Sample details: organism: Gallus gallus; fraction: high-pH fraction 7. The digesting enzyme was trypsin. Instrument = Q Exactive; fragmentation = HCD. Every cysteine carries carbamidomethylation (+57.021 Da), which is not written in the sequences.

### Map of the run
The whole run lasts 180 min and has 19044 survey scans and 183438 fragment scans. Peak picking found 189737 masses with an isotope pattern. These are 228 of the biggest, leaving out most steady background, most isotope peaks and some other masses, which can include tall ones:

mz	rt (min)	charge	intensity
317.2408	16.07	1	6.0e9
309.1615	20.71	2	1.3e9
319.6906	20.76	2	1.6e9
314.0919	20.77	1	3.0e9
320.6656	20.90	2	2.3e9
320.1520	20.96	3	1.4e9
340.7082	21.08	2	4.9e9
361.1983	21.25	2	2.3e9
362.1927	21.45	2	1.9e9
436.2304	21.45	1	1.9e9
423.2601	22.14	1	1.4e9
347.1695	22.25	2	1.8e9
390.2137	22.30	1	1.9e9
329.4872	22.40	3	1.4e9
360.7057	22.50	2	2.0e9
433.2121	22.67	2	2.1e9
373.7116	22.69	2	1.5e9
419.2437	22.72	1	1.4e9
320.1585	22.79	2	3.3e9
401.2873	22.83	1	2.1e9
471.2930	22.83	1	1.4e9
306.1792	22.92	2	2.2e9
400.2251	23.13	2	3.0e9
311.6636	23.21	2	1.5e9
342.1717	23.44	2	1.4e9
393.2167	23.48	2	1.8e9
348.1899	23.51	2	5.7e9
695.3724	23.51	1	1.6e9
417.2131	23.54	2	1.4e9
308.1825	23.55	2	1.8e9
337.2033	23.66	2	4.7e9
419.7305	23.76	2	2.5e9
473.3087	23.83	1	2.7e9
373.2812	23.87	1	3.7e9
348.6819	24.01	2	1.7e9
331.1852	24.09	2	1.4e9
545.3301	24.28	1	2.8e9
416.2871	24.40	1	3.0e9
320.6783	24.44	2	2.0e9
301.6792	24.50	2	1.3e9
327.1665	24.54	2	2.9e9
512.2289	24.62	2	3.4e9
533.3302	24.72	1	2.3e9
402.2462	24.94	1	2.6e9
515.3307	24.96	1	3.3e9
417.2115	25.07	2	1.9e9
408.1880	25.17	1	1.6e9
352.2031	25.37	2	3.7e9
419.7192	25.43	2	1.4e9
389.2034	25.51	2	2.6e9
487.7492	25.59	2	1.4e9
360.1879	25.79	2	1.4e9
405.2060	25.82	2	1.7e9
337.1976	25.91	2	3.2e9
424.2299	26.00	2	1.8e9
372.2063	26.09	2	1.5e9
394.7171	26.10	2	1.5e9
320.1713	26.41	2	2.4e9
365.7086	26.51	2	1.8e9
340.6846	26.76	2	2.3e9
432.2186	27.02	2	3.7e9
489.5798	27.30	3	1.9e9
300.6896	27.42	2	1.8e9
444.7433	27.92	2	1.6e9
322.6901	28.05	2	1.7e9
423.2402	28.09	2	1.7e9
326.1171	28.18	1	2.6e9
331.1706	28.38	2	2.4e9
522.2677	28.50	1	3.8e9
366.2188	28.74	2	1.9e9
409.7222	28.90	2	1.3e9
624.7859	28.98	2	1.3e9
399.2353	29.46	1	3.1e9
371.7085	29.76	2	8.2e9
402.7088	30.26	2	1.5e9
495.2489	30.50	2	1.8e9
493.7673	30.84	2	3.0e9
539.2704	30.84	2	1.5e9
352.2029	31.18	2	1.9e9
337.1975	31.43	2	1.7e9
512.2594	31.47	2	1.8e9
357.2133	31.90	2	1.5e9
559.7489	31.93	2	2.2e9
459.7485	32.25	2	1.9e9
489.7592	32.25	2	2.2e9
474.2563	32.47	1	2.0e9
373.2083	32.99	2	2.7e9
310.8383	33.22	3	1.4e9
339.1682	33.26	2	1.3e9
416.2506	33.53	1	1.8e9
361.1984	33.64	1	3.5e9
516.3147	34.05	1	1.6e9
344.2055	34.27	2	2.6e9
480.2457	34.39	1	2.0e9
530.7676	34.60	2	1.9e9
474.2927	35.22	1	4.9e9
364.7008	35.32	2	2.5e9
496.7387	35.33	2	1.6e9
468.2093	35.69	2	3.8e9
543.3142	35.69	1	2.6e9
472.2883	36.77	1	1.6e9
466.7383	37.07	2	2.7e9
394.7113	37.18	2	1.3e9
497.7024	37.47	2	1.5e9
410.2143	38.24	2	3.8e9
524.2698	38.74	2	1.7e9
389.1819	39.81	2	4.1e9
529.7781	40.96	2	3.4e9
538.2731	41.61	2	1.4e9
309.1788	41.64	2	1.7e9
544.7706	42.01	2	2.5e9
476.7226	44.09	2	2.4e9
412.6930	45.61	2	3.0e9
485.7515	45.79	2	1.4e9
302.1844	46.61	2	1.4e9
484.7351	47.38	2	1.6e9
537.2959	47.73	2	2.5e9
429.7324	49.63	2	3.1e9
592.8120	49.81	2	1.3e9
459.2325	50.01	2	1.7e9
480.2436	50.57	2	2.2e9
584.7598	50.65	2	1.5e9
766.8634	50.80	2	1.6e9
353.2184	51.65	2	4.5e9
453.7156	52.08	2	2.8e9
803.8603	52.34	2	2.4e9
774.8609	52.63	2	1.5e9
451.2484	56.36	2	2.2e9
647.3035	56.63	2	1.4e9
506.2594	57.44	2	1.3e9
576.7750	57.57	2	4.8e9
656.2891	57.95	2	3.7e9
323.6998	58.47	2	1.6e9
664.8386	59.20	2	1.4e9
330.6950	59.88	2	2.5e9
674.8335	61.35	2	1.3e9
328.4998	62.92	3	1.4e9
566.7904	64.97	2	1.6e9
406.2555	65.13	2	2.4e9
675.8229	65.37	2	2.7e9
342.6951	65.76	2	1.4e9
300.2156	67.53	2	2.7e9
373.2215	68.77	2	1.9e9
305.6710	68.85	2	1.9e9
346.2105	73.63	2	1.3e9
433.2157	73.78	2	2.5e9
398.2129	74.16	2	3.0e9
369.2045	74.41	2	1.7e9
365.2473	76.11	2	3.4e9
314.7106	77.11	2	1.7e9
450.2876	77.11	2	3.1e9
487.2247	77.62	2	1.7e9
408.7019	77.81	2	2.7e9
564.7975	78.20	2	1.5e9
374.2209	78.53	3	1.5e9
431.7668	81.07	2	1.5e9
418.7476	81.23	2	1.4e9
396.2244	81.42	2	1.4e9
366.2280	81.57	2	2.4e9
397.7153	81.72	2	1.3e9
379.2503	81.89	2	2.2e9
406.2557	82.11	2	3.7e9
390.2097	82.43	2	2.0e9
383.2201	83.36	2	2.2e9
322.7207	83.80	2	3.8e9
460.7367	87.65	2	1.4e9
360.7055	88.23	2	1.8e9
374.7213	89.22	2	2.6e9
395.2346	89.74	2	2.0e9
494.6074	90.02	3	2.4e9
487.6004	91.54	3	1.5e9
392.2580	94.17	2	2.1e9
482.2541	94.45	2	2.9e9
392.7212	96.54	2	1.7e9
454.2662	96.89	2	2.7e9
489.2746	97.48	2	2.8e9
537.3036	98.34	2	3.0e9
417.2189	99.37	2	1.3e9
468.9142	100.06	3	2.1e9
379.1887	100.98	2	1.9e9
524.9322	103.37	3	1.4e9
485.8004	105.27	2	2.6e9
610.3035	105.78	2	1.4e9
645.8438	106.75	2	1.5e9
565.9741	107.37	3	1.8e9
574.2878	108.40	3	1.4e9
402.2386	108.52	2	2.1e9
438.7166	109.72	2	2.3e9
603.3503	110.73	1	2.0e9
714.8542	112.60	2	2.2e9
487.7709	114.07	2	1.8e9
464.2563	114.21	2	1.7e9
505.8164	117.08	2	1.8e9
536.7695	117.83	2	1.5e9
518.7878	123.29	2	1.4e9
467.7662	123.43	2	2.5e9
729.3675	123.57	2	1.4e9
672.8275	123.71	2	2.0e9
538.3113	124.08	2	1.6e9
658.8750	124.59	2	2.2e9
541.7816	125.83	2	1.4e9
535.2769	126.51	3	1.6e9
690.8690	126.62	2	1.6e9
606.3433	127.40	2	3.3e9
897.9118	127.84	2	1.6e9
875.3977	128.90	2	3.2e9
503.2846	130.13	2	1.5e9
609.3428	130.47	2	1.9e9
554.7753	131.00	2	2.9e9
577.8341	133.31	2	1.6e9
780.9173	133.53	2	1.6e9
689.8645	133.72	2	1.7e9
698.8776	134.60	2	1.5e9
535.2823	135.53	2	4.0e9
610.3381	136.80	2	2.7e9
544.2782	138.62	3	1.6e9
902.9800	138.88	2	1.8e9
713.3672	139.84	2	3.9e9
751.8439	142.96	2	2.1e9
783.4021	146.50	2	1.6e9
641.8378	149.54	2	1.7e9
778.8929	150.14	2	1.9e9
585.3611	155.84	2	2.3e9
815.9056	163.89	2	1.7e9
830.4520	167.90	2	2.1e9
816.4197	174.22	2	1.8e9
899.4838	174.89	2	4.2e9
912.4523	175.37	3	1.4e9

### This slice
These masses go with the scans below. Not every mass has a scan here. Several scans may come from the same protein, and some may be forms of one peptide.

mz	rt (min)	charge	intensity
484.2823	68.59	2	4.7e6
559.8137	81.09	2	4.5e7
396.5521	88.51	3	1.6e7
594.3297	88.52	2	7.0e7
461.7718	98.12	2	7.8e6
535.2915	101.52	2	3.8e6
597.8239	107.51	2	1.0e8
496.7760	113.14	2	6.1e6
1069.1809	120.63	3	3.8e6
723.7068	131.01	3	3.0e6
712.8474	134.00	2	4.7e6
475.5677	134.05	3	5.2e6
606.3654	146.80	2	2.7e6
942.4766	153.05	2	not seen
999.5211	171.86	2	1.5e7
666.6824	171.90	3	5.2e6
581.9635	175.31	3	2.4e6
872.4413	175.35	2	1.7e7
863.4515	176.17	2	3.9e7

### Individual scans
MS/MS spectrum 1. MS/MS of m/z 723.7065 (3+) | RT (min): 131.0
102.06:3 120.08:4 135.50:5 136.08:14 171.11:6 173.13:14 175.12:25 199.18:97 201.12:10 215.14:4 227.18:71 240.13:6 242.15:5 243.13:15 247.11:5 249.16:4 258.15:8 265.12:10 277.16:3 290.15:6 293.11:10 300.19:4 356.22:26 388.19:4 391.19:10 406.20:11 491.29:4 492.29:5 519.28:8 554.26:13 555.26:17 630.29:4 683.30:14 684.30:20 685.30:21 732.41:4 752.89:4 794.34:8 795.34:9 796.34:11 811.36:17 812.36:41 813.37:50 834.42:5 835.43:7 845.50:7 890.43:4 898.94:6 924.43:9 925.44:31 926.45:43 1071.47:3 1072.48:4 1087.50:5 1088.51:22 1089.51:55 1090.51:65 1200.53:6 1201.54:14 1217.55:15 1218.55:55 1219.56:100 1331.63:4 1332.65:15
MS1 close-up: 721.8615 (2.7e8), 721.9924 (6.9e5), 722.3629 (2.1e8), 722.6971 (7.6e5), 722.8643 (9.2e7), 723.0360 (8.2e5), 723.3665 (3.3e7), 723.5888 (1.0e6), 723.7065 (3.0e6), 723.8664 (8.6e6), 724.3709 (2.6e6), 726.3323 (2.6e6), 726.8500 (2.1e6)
Peptide call: LGSLEYDENTSIIFRPNAK selected as M+2 80%
From: Vir like m6A methyltransferase associated (VIRMA, A0A1D5PLG6), if the peptide is right
What each peak is: 102.06: imm E | 120.08: imm F | 136.08: imm Y | 171.11: b2 | 201.12: y2-NH3 | 240.13: b3-H2O | 258.15: b3 | 732.41: y6 | 752.89: y13²⁺ | 834.42: y14²⁺ | 845.50: y7 | 890.43: y15-NH3²⁺ | 898.94: y15²⁺

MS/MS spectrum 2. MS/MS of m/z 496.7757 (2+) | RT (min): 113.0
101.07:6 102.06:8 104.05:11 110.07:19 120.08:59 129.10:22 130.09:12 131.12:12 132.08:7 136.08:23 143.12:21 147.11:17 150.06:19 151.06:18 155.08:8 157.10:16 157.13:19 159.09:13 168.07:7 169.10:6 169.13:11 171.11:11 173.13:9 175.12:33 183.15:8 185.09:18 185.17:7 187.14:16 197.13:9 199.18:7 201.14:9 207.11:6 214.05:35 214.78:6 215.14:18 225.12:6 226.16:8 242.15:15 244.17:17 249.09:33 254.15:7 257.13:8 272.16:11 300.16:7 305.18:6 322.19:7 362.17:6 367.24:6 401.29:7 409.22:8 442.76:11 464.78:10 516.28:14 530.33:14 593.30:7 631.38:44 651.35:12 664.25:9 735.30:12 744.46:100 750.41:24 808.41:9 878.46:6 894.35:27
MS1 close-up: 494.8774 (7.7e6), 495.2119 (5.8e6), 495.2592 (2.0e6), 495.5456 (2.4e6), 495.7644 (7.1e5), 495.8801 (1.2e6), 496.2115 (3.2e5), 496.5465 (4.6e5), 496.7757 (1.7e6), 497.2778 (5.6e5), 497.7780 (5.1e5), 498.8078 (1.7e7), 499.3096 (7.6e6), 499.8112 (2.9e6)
Peptide call: TM[+15.9949]LTELLR 99%
From: Vir like m6A methyltransferase associated (VIRMA, A0A1D5PLG6)
What each peak is: 102.06: imm E | 104.05: imm M | 175.12: y1 | 185.09: b2-CH4SO | 249.09: b2 | 362.17: b3 | 401.29: y3 | 464.78: prec-CH4SO²⁺ | 530.33: y4 | 631.38: y5 | 744.46: y6

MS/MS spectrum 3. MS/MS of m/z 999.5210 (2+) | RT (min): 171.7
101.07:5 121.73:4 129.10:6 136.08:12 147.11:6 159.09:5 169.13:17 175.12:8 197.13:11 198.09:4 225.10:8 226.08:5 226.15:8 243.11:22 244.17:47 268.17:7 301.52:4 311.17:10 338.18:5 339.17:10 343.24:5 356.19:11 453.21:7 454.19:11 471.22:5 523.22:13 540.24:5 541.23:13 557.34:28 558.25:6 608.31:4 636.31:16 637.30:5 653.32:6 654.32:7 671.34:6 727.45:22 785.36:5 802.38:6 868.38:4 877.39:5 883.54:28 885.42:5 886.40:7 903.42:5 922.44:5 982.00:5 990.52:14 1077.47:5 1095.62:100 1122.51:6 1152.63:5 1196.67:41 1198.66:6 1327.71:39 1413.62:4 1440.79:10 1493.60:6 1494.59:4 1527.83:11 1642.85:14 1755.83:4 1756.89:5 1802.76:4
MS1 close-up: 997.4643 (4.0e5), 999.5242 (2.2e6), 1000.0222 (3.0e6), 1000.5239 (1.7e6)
Peptide call: QNIDSLMTPDGVGLPTALR 99%
From: Vir like m6A methyltransferase associated (VIRMA, A0A1D5PLG6)
What each peak is: 101.07: a1 | 175.12: y1 | 225.10: b2-H2O | 226.08: b2-NH3 | 243.11: b2 | 268.17: internal-GLP | 338.18: b3-H2O | 339.17: b3-NH3 | 356.19: b3 | 453.21: b4-H2O | 454.19: b4-NH3 | 471.22: b4 | 540.24: b5-H2O | 541.23: b5-NH3 | 557.34: y5 | 558.25: b5 | 653.32: b6-H2O | 654.32: b6-NH3 | 671.34: b6 | 727.45: y7 | 785.36: b7-NH3 | 802.38: b7 | 883.54: y9 | 885.42: b8-H2O | 886.40: b8-NH3 | 903.42: b8 | 990.52: prec-H2O²⁺ | 1095.62: y11 | 1196.67: y12 | 1327.71: y13 | 1440.79: y14 | 1527.83: y15 | 1642.85: y16

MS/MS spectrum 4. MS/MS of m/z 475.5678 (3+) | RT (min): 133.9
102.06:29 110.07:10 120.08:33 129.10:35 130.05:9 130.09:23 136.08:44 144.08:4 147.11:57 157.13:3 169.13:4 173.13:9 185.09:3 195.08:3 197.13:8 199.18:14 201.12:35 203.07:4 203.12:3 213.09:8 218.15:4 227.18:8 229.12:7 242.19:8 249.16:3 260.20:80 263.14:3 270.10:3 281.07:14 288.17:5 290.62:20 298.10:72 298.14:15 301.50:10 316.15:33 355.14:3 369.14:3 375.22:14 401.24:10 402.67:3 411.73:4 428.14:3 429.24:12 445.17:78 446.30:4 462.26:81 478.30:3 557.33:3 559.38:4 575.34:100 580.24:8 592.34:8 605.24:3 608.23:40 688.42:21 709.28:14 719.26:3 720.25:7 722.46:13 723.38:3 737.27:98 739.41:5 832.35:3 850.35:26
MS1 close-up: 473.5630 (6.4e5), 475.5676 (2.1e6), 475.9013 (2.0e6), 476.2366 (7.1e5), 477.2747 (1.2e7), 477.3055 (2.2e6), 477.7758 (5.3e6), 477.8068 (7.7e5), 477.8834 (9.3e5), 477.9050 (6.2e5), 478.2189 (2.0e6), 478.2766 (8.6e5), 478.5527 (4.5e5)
Peptide call: CHFYEILSDIK 99%
From: Vir like m6A methyltransferase associated (VIRMA, A0A1D5PLG6)
What each peak is: 102.06: imm E | 110.07: imm H | 120.08: imm F | 129.10: y1-H2O | 130.09: y1-NH3 | 136.08: imm Y | 147.11: y1 | 173.13: internal-LS-CO | 199.18: internal-IL-CO | 201.12: internal-LS | 203.07: internal-SD | 227.18: internal-IL | 229.12: internal-DI | 242.19: y2-H2O | 260.20: y2 | 270.10: a2 | 288.17: y5²⁺ | 298.10: b2 | 298.14: internal-LSD-H2O | 316.15: internal-LSD | 369.14: b5²⁺ | 375.22: y3 | 429.24: internal-ILSD | 445.17: b3 | 462.26: y4 | 557.33: y5-H2O | 575.34: y5 | 580.24: a4 | 608.23: b4 | 688.42: y6 | 709.28: a5 | 719.26: b5-H2O | 737.27: b5 | 832.35: b6-H2O | 850.35: b6

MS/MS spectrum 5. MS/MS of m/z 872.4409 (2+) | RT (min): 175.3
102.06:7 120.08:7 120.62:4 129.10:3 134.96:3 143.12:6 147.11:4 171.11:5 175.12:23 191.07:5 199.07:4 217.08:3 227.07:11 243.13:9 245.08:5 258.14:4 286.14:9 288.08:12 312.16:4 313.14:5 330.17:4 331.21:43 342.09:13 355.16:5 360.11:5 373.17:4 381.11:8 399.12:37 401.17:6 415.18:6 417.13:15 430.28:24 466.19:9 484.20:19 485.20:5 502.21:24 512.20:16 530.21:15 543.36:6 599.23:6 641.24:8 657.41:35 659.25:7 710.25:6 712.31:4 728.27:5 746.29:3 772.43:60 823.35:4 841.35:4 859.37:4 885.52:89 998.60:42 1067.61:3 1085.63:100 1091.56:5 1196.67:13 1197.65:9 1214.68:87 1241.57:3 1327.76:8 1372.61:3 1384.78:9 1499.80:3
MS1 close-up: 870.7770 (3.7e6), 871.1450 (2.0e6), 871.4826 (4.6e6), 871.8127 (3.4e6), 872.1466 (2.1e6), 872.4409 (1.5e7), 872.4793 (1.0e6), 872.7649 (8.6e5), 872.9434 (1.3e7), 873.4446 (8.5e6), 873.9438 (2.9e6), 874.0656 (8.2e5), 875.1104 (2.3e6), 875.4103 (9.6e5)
Peptide call: EDDGLESLLDNIVGVR 99%
From: Vir like m6A methyltransferase associated (VIRMA, A0A1D5PLG6)
What each peak is: 102.06: a1 | 143.12: internal-GL-CO | 171.11: internal-GL | 175.12: y1 | 217.08: a2 | 227.07: b2-H2O | 243.13: internal-LE | 245.08: b2 | 286.14: internal-DGL | 288.08: internal-DDG | 312.16: internal-LES-H2O | 330.17: internal-LES | 331.21: y3 | 342.09: b3-H2O | 360.11: b3 | 399.12: b4-H2O | 401.17: internal-DDGL | 415.18: internal-DGLE | 417.13: b4 | 430.28: y4 | 502.21: a5 | 512.20: b5-H2O | 530.21: b5 | 543.36: y5 | 641.24: b6-H2O | 657.41: y6 | 659.25: b6 | 728.27: b7-H2O | 746.29: b7 | 772.43: y7 | 841.35: b8-H2O | 859.37: b8 | 885.52: y8 | 998.60: y9 | 1085.63: y10 | 1196.67: y11-H2O | 1197.65: y11-NH3 | 1214.68: y11 | 1327.76: y12 | 1384.78: y13 | 1499.80: y14

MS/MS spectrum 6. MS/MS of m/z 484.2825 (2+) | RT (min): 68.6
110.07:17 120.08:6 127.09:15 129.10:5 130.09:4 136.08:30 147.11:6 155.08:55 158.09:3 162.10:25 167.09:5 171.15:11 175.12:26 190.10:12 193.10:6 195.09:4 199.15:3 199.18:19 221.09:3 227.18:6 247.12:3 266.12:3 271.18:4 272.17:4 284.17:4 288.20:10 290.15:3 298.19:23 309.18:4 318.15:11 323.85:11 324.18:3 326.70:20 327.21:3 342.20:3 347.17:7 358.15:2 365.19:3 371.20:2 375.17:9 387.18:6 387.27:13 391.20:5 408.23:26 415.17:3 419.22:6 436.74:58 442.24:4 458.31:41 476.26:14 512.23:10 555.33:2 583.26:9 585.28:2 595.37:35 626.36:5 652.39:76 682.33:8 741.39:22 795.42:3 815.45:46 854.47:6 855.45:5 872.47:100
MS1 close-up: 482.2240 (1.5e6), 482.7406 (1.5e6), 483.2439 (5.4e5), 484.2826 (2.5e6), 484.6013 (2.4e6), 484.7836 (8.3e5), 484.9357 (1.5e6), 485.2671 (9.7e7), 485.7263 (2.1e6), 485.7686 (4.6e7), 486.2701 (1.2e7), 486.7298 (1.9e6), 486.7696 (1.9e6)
Peptide call: LLDALASHK 90%
From: Vir like m6A methyltransferase associated (VIRMA, A0A1D5PLG6)
What each peak is: 110.07: imm H | 129.10: y1-H2O | 130.09: y1-NH3 | 147.11: y1 | 199.18: a2 | 227.18: b2 | 284.17: y2 | 342.20: b3 | 371.20: y3 | 419.22: y8-NH3²⁺ | 442.24: y4 | 555.33: y5 | 626.36: y6 | 741.39: y7 | 854.47: y8

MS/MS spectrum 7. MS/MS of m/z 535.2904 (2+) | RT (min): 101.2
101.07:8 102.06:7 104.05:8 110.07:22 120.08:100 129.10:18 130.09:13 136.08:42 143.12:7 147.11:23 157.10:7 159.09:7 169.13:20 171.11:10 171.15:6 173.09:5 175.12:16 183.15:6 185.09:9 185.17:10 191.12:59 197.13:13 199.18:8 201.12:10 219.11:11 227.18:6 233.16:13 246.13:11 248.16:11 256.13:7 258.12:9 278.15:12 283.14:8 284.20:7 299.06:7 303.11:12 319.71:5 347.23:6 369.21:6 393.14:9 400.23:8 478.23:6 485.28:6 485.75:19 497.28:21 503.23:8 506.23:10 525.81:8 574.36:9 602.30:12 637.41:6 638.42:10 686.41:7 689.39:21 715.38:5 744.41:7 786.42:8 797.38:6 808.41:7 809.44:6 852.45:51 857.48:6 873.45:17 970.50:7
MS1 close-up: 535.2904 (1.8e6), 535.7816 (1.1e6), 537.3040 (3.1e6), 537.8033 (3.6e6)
Peptide call: VPSALVSLHM[+15.9949] 95%
From: Vir like m6A methyltransferase associated (VIRMA, A0A1D5PLG6)
What each peak is: 102.06: y1-CH4SO | 104.05: imm M | 110.07: imm H | 169.13: a2 | 197.13: b2 | 303.11: y2 | 485.75: y9²⁺ | 503.23: y4 | 602.30: y5 | 715.38: y6 | 786.42: y7 | 873.45: y8 | 970.50: y9

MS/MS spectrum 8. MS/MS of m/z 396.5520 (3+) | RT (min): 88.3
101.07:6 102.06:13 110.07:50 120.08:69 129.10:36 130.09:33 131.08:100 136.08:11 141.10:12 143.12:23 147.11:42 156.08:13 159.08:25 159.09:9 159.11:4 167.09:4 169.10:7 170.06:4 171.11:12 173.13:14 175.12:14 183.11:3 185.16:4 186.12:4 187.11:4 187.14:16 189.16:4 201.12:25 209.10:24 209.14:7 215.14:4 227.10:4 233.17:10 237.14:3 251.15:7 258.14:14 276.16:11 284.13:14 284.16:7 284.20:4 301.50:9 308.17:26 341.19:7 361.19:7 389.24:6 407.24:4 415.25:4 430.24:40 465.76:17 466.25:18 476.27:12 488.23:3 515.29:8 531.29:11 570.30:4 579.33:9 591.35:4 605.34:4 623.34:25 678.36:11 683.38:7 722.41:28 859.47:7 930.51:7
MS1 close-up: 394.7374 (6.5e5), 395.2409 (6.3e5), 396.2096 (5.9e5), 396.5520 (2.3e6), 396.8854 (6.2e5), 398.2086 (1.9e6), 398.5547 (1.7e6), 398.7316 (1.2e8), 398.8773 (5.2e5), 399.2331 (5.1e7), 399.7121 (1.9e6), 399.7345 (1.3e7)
Peptide call: SAVAHVFSLEK 99%
From: Vir like m6A methyltransferase associated (VIRMA, A0A1D5PLG6)
What each peak is: 102.06: imm E | 110.07: imm H | 120.08: imm F | 129.10: y1-H2O | 130.09: y1-NH3 | 131.08: a2 | 143.12: internal-AV-CO | 147.11: y1 | 159.08: b2 | 171.11: internal-AV | 173.13: internal-SL-CO | 183.11: internal-SL-H2O | 201.12: internal-SL | 209.10: internal-AH | 209.14: internal-HV-CO | 237.14: internal-HV | 258.14: b3 | 276.16: y2 | 308.17: internal-VAH | 389.24: y3 | 407.24: internal-VAHV | 430.24: y7²⁺ | 465.76: y8²⁺ | 476.27: y4 | 515.29: y9²⁺ | 605.34: y5-H2O | 623.34: y5 | 722.41: y6 | 859.47: y7 | 930.51: y8

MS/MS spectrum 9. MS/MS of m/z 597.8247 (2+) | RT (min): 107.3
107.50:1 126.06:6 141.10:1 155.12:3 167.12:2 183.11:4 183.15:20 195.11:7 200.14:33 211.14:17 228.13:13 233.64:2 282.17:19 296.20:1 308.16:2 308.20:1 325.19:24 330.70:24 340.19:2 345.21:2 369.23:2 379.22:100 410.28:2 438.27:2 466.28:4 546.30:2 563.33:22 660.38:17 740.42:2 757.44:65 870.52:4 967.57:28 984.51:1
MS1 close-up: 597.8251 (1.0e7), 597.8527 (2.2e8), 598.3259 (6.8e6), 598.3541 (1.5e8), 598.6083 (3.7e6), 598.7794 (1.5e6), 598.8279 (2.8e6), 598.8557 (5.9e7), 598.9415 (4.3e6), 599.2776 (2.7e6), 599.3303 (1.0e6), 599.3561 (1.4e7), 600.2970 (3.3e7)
Peptide call: no confident match

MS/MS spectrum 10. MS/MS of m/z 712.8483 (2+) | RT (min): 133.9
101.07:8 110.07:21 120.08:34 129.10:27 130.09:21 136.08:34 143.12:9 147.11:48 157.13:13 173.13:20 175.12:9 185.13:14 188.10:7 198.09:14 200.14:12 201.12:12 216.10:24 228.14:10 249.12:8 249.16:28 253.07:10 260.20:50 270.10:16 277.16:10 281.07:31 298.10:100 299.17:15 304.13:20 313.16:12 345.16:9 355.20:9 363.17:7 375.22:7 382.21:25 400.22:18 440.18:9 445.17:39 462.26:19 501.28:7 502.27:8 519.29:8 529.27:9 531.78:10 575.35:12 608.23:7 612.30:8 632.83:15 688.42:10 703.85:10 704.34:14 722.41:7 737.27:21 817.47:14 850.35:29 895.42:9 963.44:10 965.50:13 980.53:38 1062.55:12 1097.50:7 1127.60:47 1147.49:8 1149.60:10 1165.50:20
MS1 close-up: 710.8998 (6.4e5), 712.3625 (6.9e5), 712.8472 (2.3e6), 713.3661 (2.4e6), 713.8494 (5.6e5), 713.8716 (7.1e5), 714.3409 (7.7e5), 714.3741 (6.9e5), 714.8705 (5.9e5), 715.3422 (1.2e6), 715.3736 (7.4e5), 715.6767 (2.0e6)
Same neutral mass as scan 4, at another charge and at about the same time. Recurring here: scan 4's b4, b5, b6, y1, y2, y3, y4 and y6.
Peptide call: CHFYEILSDIK 99%
From: Vir like m6A methyltransferase associated (VIRMA, A0A1D5PLG6)
What each peak is: 110.07: imm H | 120.08: imm F | 129.10: y1-H2O | 130.09: y1-NH3 | 136.08: imm Y | 147.11: y1 | 173.13: internal-LS-CO | 201.12: internal-LS | 260.20: y2 | 270.10: a2 | 298.10: b2 | 375.22: y3 | 440.18: internal-FYE | 445.17: b3 | 462.26: y4 | 608.23: b4 | 632.83: y10²⁺ | 688.42: y6 | 703.85: prec-H2O²⁺ | 704.34: prec-NH3²⁺ | 737.27: b5 | 817.47: y7 | 850.35: b6 | 963.44: b7 | 980.53: y8 | 1127.60: y9 | 1147.49: b9-H2O | 1165.50: b9

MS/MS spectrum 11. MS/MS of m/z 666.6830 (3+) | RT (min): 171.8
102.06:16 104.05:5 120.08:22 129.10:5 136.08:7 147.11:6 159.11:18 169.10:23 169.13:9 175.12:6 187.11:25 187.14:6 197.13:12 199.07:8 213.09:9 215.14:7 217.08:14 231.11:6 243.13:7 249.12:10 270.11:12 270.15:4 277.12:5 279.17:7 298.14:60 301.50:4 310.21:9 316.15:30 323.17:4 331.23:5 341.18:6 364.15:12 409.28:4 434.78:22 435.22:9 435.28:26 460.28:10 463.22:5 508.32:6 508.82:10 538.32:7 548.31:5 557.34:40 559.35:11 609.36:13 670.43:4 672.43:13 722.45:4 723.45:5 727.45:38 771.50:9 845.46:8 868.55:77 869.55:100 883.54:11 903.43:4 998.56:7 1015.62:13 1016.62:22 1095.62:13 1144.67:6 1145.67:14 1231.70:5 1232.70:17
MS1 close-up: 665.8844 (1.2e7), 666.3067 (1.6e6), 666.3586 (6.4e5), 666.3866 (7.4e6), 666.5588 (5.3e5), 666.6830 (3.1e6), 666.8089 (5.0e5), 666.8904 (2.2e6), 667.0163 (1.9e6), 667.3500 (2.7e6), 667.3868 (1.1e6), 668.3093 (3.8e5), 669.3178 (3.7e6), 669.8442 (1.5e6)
Same neutral mass as scan 3, at another charge and at about the same time. Shared peaks include that scan's b8, y1, y5, y7, y9 and y11.
Peptide call: QNIDSLMTPDGVGLPTALR 90%
From: Vir like m6A methyltransferase associated (VIRMA, A0A1D5PLG6)
What each peak is: 104.05: imm M | 175.12: y1 | 279.17: y5²⁺ | 548.31: y11²⁺ | 557.34: y5 | 670.43: y6 | 727.45: y7 | 883.54: y9 | 903.43: b8 | 998.56: y10 | 1095.62: y11
Probable second peptide in the scan: VSEFPVIVEALK, 2+, precursor 665.89. Ions: 147.11: y1 | 187.11: b2 | 316.15: b3 | 331.23: y3 | 460.28: y4 | 463.22: b4 | 559.35: y5 | 672.43: y6 | 771.50: y7 | 868.55: y8 | 1015.62: y9 | 1144.67: y10 | 1231.70: y11

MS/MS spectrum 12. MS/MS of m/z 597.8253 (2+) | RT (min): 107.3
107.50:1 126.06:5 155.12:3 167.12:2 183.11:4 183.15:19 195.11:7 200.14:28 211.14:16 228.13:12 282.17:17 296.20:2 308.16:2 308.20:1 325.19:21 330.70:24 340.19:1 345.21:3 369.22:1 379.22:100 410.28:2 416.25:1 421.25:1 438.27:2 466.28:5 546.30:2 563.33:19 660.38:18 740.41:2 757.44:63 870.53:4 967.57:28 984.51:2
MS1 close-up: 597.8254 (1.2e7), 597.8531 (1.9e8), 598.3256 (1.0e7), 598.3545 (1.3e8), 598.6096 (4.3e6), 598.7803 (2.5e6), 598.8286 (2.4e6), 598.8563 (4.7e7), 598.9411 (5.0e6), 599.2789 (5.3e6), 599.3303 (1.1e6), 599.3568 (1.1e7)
Peptide call: PLELYYAPTK 60%
From: RING-type E3 ubiquitin transferase (A0A8V0X6G2), if the peptide is right
What each peak is: 183.15: a2 | 211.14: b2 | 340.19: b3 | 345.21: y3 | 416.25: y4 | 984.51: y8

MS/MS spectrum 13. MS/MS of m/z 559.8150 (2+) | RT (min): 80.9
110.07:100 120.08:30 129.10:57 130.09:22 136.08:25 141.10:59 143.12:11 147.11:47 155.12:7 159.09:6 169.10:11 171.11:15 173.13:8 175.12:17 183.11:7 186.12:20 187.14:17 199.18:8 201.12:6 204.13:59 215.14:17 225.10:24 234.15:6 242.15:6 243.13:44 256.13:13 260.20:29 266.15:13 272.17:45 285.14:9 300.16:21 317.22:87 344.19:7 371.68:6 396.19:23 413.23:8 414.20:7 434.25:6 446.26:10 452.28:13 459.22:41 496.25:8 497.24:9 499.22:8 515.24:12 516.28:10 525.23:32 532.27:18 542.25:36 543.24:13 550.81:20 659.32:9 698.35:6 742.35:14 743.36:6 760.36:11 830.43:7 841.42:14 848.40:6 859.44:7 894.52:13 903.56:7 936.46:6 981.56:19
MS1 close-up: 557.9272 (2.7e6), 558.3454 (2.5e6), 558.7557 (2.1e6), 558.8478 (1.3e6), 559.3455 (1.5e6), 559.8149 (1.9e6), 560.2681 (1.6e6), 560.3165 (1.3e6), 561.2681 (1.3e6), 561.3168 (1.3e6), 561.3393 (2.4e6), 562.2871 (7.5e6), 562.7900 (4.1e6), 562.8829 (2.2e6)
Peptide call: HSSALYTVLK 99%
From: Vir like m6A methyltransferase associated (VIRMA, A0A1D5PLG6)
What each peak is: 110.07: imm H | 129.10: y1-H2O | 130.09: y1-NH3 | 136.08: imm Y | 147.11: y1 | 225.10: b2 | 260.20: y2 | 371.68: b7-H2O²⁺ | 496.25: b5 | 550.81: prec-H2O²⁺ | 659.32: b6 | 742.35: b7-H2O | 760.36: b7 | 841.42: b8-H2O | 859.44: b8 | 894.52: y8 | 981.56: y9

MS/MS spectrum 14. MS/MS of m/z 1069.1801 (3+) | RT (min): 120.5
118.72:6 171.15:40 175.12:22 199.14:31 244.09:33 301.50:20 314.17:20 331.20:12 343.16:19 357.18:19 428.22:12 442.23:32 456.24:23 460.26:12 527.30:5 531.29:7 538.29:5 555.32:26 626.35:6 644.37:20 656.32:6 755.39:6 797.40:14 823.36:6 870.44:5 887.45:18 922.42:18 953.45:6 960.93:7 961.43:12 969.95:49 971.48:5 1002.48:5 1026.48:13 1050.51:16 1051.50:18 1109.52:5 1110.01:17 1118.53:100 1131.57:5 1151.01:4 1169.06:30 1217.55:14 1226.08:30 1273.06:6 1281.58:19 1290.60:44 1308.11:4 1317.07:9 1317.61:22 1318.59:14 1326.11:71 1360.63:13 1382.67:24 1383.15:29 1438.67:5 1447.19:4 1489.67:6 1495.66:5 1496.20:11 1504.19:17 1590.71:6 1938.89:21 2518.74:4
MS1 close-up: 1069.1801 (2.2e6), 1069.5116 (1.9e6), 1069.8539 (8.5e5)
Peptide call: VVDQLAENTPSLPNHTETEQDQDLAGLDR 99%
From: Vir like m6A methyltransferase associated (VIRMA, A0A1D5PLG6)
What each peak is: 171.15: a2 | 175.12: y1 | 199.14: b2 | 244.09: internal-DQ | 314.17: b3 | 343.16: internal-VDQ | 357.18: internal-DQL | 428.22: internal-DQLA | 442.23: b4 | 456.24: internal-VDQL | 460.26: y4 | 531.29: y5 | 538.29: b5-NH3 | 555.32: b5 | 626.35: b6 | 644.37: y6 | 755.39: b7 | 870.44: y8-NH3 | 887.45: y8 | 953.45: b9-NH3 | 960.93: y17-H2O²⁺ | 961.43: y17-NH3²⁺ | 969.95: y17²⁺ | 1002.48: y9 | 1026.48: y18²⁺ | 1050.51: b10-NH3 | 1109.52: y20-H2O²⁺ | 1110.01: y20-NH3²⁺ | 1118.53: y20²⁺ | 1169.06: y21²⁺ | 1217.55: y22-NH3²⁺ | 1226.08: y22²⁺ | 1273.06: b23-NH3²⁺ | 1281.58: b23²⁺ | 1290.60: y23²⁺ | 1317.61: y24-NH3²⁺ | 1326.11: y24²⁺ | 1360.63: y12 | 1382.67: y25²⁺ | 1489.67: y13 | 1495.66: y27-NH3²⁺ | 1504.19: y27²⁺ | 1590.71: y14 | 1938.89: y17

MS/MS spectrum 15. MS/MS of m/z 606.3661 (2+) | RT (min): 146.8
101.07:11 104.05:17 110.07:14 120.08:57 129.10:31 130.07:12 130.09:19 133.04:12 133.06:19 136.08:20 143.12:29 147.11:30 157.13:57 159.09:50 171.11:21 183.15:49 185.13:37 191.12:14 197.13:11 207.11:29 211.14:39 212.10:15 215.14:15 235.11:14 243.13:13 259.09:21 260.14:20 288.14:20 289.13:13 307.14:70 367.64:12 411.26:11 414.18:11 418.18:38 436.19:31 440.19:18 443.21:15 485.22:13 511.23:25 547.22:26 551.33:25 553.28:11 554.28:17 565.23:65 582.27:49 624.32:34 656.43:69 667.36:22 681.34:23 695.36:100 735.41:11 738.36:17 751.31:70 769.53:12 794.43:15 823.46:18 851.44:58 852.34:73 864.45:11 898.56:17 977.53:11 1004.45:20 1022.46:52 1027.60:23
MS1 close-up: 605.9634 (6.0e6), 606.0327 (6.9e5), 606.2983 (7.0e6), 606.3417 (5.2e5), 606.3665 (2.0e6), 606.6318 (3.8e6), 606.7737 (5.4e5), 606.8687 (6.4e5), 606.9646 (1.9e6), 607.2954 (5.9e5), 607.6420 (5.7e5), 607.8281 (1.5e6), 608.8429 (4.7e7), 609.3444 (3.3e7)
Peptide call: ALEEIPSLIVK 99%
From: Vir like m6A methyltransferase associated (VIRMA, A0A1D5PLG6)
What each peak is: 129.10: y1-H2O | 130.09: y1-NH3 | 147.11: y1 | 157.13: a2 | 185.13: b2 | 443.21: b4 | 656.43: y6 | 769.53: y7 | 898.56: y8 | 1027.60: y9

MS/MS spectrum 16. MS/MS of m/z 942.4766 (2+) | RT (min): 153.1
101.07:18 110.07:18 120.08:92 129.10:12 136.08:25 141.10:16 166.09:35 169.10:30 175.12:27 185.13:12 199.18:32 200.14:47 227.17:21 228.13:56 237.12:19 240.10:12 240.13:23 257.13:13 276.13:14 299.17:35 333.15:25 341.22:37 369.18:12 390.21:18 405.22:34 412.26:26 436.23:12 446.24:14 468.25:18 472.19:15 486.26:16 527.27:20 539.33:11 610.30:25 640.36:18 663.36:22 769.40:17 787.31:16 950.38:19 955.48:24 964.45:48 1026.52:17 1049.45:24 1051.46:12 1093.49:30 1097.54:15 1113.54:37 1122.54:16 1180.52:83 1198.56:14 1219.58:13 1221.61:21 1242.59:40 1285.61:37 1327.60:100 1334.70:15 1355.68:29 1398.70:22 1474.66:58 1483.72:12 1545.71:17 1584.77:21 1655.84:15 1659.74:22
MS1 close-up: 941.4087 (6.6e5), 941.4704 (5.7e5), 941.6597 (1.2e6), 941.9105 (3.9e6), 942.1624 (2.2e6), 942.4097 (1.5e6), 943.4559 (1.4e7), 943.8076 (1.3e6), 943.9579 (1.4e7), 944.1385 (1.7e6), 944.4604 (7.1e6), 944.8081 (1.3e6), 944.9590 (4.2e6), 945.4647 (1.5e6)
Peptide call: ALDSVISTTEGM[+15.9949]EVFLR 90%; or NIATQLESAWELHTNR selected as M+1 5%
Different peptides fit this precursor.
From: Vir like m6A methyltransferase associated (VIRMA, A0A1D5PLG6)
What each peak is, assuming the first: 120.08: imm F | 175.12: y1 | 185.13: b2 | 369.18: b4-H2O | 468.25: b5-H2O | 486.26: b5 | 1097.54: y9 | 1221.61: y11-CH4SO | 1285.61: y11 | 1334.70: y12-CH4SO | 1398.70: y12
Probable second peptide in the scan: IINAFFSEGEDQVNFR, 2+, precursor 943.46. Ions: 227.17: b2 | 341.22: b3 | 412.26: b4 | 436.23: y3 | 964.45: y8 | 1093.49: y9 | 1180.52: y10 | 1327.60: y11 | 1474.66: y12 | 1545.71: y13 | 1659.74: y14

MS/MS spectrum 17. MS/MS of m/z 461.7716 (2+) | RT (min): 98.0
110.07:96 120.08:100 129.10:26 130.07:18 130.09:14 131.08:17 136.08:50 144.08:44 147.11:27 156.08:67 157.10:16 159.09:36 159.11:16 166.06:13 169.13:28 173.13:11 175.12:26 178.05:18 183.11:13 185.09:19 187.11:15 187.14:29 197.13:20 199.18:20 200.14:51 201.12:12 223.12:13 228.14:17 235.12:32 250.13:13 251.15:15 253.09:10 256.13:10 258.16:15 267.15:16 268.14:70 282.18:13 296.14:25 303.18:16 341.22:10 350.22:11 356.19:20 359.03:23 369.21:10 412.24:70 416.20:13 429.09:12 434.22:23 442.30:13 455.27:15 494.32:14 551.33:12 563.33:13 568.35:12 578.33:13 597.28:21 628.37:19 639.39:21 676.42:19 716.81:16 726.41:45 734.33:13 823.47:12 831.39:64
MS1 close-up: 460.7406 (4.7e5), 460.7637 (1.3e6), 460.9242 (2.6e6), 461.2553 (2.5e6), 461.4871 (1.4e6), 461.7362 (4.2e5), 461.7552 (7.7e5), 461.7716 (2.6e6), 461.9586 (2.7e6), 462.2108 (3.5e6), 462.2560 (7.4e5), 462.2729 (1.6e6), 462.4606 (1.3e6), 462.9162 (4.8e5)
Against scan 7, the neutral mass is about 147.04 Da lighter. The peaks in common include scan 7's b2. Shifted by that mass: that scan's y2 to 156.08 (y1 here), y4 to 356.19 (y3 here), y5 to 455.27 (y4 here), y6 to 568.35 (y5 here), y7 to 639.39 (y6 here).
Peptide call: VPSALVSLH 99%
From: Vir like m6A methyltransferase associated (VIRMA, A0A1D5PLG6)
What each peak is: 110.07: imm H | 156.08: y1 | 169.13: a2 | 197.13: b2 | 228.14: y4²⁺ | 251.15: y2-H2O | 256.13: internal-PSA | 356.19: y3 | 369.21: internal-PSAL | 412.24: y8²⁺ | 455.27: y4 | 568.35: y5 | 639.39: y6 | 726.41: y7 | 823.47: y8

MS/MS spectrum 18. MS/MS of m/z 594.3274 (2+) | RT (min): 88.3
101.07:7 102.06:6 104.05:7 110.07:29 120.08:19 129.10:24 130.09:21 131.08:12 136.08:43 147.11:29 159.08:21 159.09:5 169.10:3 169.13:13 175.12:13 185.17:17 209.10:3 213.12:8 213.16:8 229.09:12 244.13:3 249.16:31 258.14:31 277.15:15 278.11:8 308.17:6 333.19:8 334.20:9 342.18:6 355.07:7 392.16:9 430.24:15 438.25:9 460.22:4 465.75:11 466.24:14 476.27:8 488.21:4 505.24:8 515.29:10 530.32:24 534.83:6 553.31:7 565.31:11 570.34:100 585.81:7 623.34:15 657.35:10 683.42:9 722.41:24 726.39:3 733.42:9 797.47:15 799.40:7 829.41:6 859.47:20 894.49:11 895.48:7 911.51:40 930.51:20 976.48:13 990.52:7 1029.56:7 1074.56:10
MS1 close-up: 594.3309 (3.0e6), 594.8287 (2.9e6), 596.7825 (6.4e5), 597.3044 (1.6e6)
Same neutral mass as scan 8, in a different charge state and at about the same time. Recurring here: scan 8's y4, y5, y6, y7, y7²⁺, y8, y8²⁺ and y9²⁺.
Peptide call: SAVAHVFSLEK 99%
From: Vir like m6A methyltransferase associated (VIRMA, A0A1D5PLG6)
What each peak is: 102.06: imm E | 110.07: imm H | 120.08: imm F | 129.10: y1-H2O | 130.09: y1-NH3 | 131.08: a2 | 147.11: y1 | 159.08: b2 | 258.14: b3 | 308.17: internal-VAH | 430.24: y7²⁺ | 438.25: a5 | 465.75: y8²⁺ | 466.24: b5 | 476.27: y4 | 515.29: y9²⁺ | 565.31: b6 | 585.81: prec-NH3²⁺ | 623.34: y5 | 722.41: y6 | 799.40: b8 | 859.47: y7 | 894.49: b9-H2O | 930.51: y8 | 1029.56: y9

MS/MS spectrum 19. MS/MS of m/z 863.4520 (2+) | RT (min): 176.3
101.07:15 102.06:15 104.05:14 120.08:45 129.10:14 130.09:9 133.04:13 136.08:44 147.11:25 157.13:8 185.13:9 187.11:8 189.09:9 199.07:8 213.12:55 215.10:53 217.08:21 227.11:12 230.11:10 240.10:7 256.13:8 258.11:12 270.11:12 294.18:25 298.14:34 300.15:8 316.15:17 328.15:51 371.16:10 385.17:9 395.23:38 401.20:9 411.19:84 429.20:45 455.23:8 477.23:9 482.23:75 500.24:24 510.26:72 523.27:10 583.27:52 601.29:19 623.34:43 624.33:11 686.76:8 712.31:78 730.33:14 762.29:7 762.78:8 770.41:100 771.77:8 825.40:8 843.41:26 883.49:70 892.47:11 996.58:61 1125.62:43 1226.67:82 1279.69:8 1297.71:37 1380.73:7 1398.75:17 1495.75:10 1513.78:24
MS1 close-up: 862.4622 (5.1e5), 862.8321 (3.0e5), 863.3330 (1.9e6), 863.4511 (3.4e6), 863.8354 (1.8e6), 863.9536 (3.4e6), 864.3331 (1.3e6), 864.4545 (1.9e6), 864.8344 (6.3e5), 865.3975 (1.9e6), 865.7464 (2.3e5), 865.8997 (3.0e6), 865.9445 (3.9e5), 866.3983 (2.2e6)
Peptide call: [+42.0106]-AVDTATELLFLDTFK 99%
From: Vir like m6A methyltransferase associated (VIRMA, A0A1D5PLG6)
What each peak is: 102.06: imm E | 120.08: imm F | 129.10: y1-H2O | 130.09: y1-NH3 | 147.11: y1 | 185.13: a2 | 187.11: internal-VD-CO | 189.09: internal-DT-CO | 199.07: internal-DT-H2O | 213.12: b2 | 215.10: internal-VD | 217.08: internal-DT | 294.18: y2 | 298.14: internal-VDT-H2O | 300.15: a3 | 316.15: internal-VDT | 328.15: b3 | 395.23: y3 | 401.20: a4 | 411.19: b4-H2O | 429.20: b4 | 477.23: internal-FLDT | 482.23: b5-H2O | 510.26: y4 | 583.27: b6-H2O | 601.29: b6 | 623.34: y5 | 712.31: b7-H2O | 730.33: b7 | 770.41: y6 | 825.40: b8-H2O | 843.41: b8 | 883.49: y7 | 996.58: y8 | 1125.62: y9 | 1226.67: y10 | 1279.69: y11-H2O | 1297.71: y11 | 1398.75: y12 | 1513.78: y13

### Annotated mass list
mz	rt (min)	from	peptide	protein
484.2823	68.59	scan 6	LLDALASHK	VIRMA
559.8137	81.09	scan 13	HSSALYTVLK	VIRMA
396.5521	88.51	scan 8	SAVAHVFSLEK	VIRMA
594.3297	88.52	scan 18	SAVAHVFSLEK	VIRMA
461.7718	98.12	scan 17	VPSALVSLH	VIRMA
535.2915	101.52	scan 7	VPSALVSLHM[+15.9949]	VIRMA
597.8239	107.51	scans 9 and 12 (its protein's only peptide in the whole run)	PLELYYAPTK (uncertain)	RING-type E3 ubiquitin transferase (A0A8V0X6G2), if the peptide is right (rests on one peptide)
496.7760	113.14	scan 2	TM[+15.9949]LTELLR	VIRMA
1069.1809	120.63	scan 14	VVDQLAENTPSLPNHTETEQDQDLAGLDR	VIRMA
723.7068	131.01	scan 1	LGSLEYDENTSIIFRPNAK selected as M+2 (uncertain)	VIRMA, if the peptide is right
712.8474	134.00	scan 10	CHFYEILSDIK	VIRMA
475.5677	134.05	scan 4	CHFYEILSDIK	VIRMA
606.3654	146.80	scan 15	ALEEIPSLIVK	VIRMA
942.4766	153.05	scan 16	ALDSVISTTEGM[+15.9949]EVFLR	VIRMA
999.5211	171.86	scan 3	QNIDSLMTPDGVGLPTALR	VIRMA
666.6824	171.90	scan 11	QNIDSLMTPDGVGLPTALR	VIRMA
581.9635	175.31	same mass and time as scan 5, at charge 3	EDDGLESLLDNIVGVR	VIRMA
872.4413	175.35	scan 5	EDDGLESLLDNIVGVR	VIRMA
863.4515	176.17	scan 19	[+42.0106]-AVDTATELLFLDTFK	VIRMA

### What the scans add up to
- Scans 2, 3, 4, 5, 6, 7, 8, 10, 11, 13, 14, 15, 16, 17, 18 and 19: 13 peptides of Vir like m6A methyltransferase associated (VIRMA, A0A1D5PLG6). These scans cover residues 2-16, 407-417, 510-526, 563-573, 575-603, 818-828, 925-943, 1023-1030, 1041-1050, 1236-1244, 1379-1388 and 1474-1489 of its 1821 residues. Scan 1 may belong here too.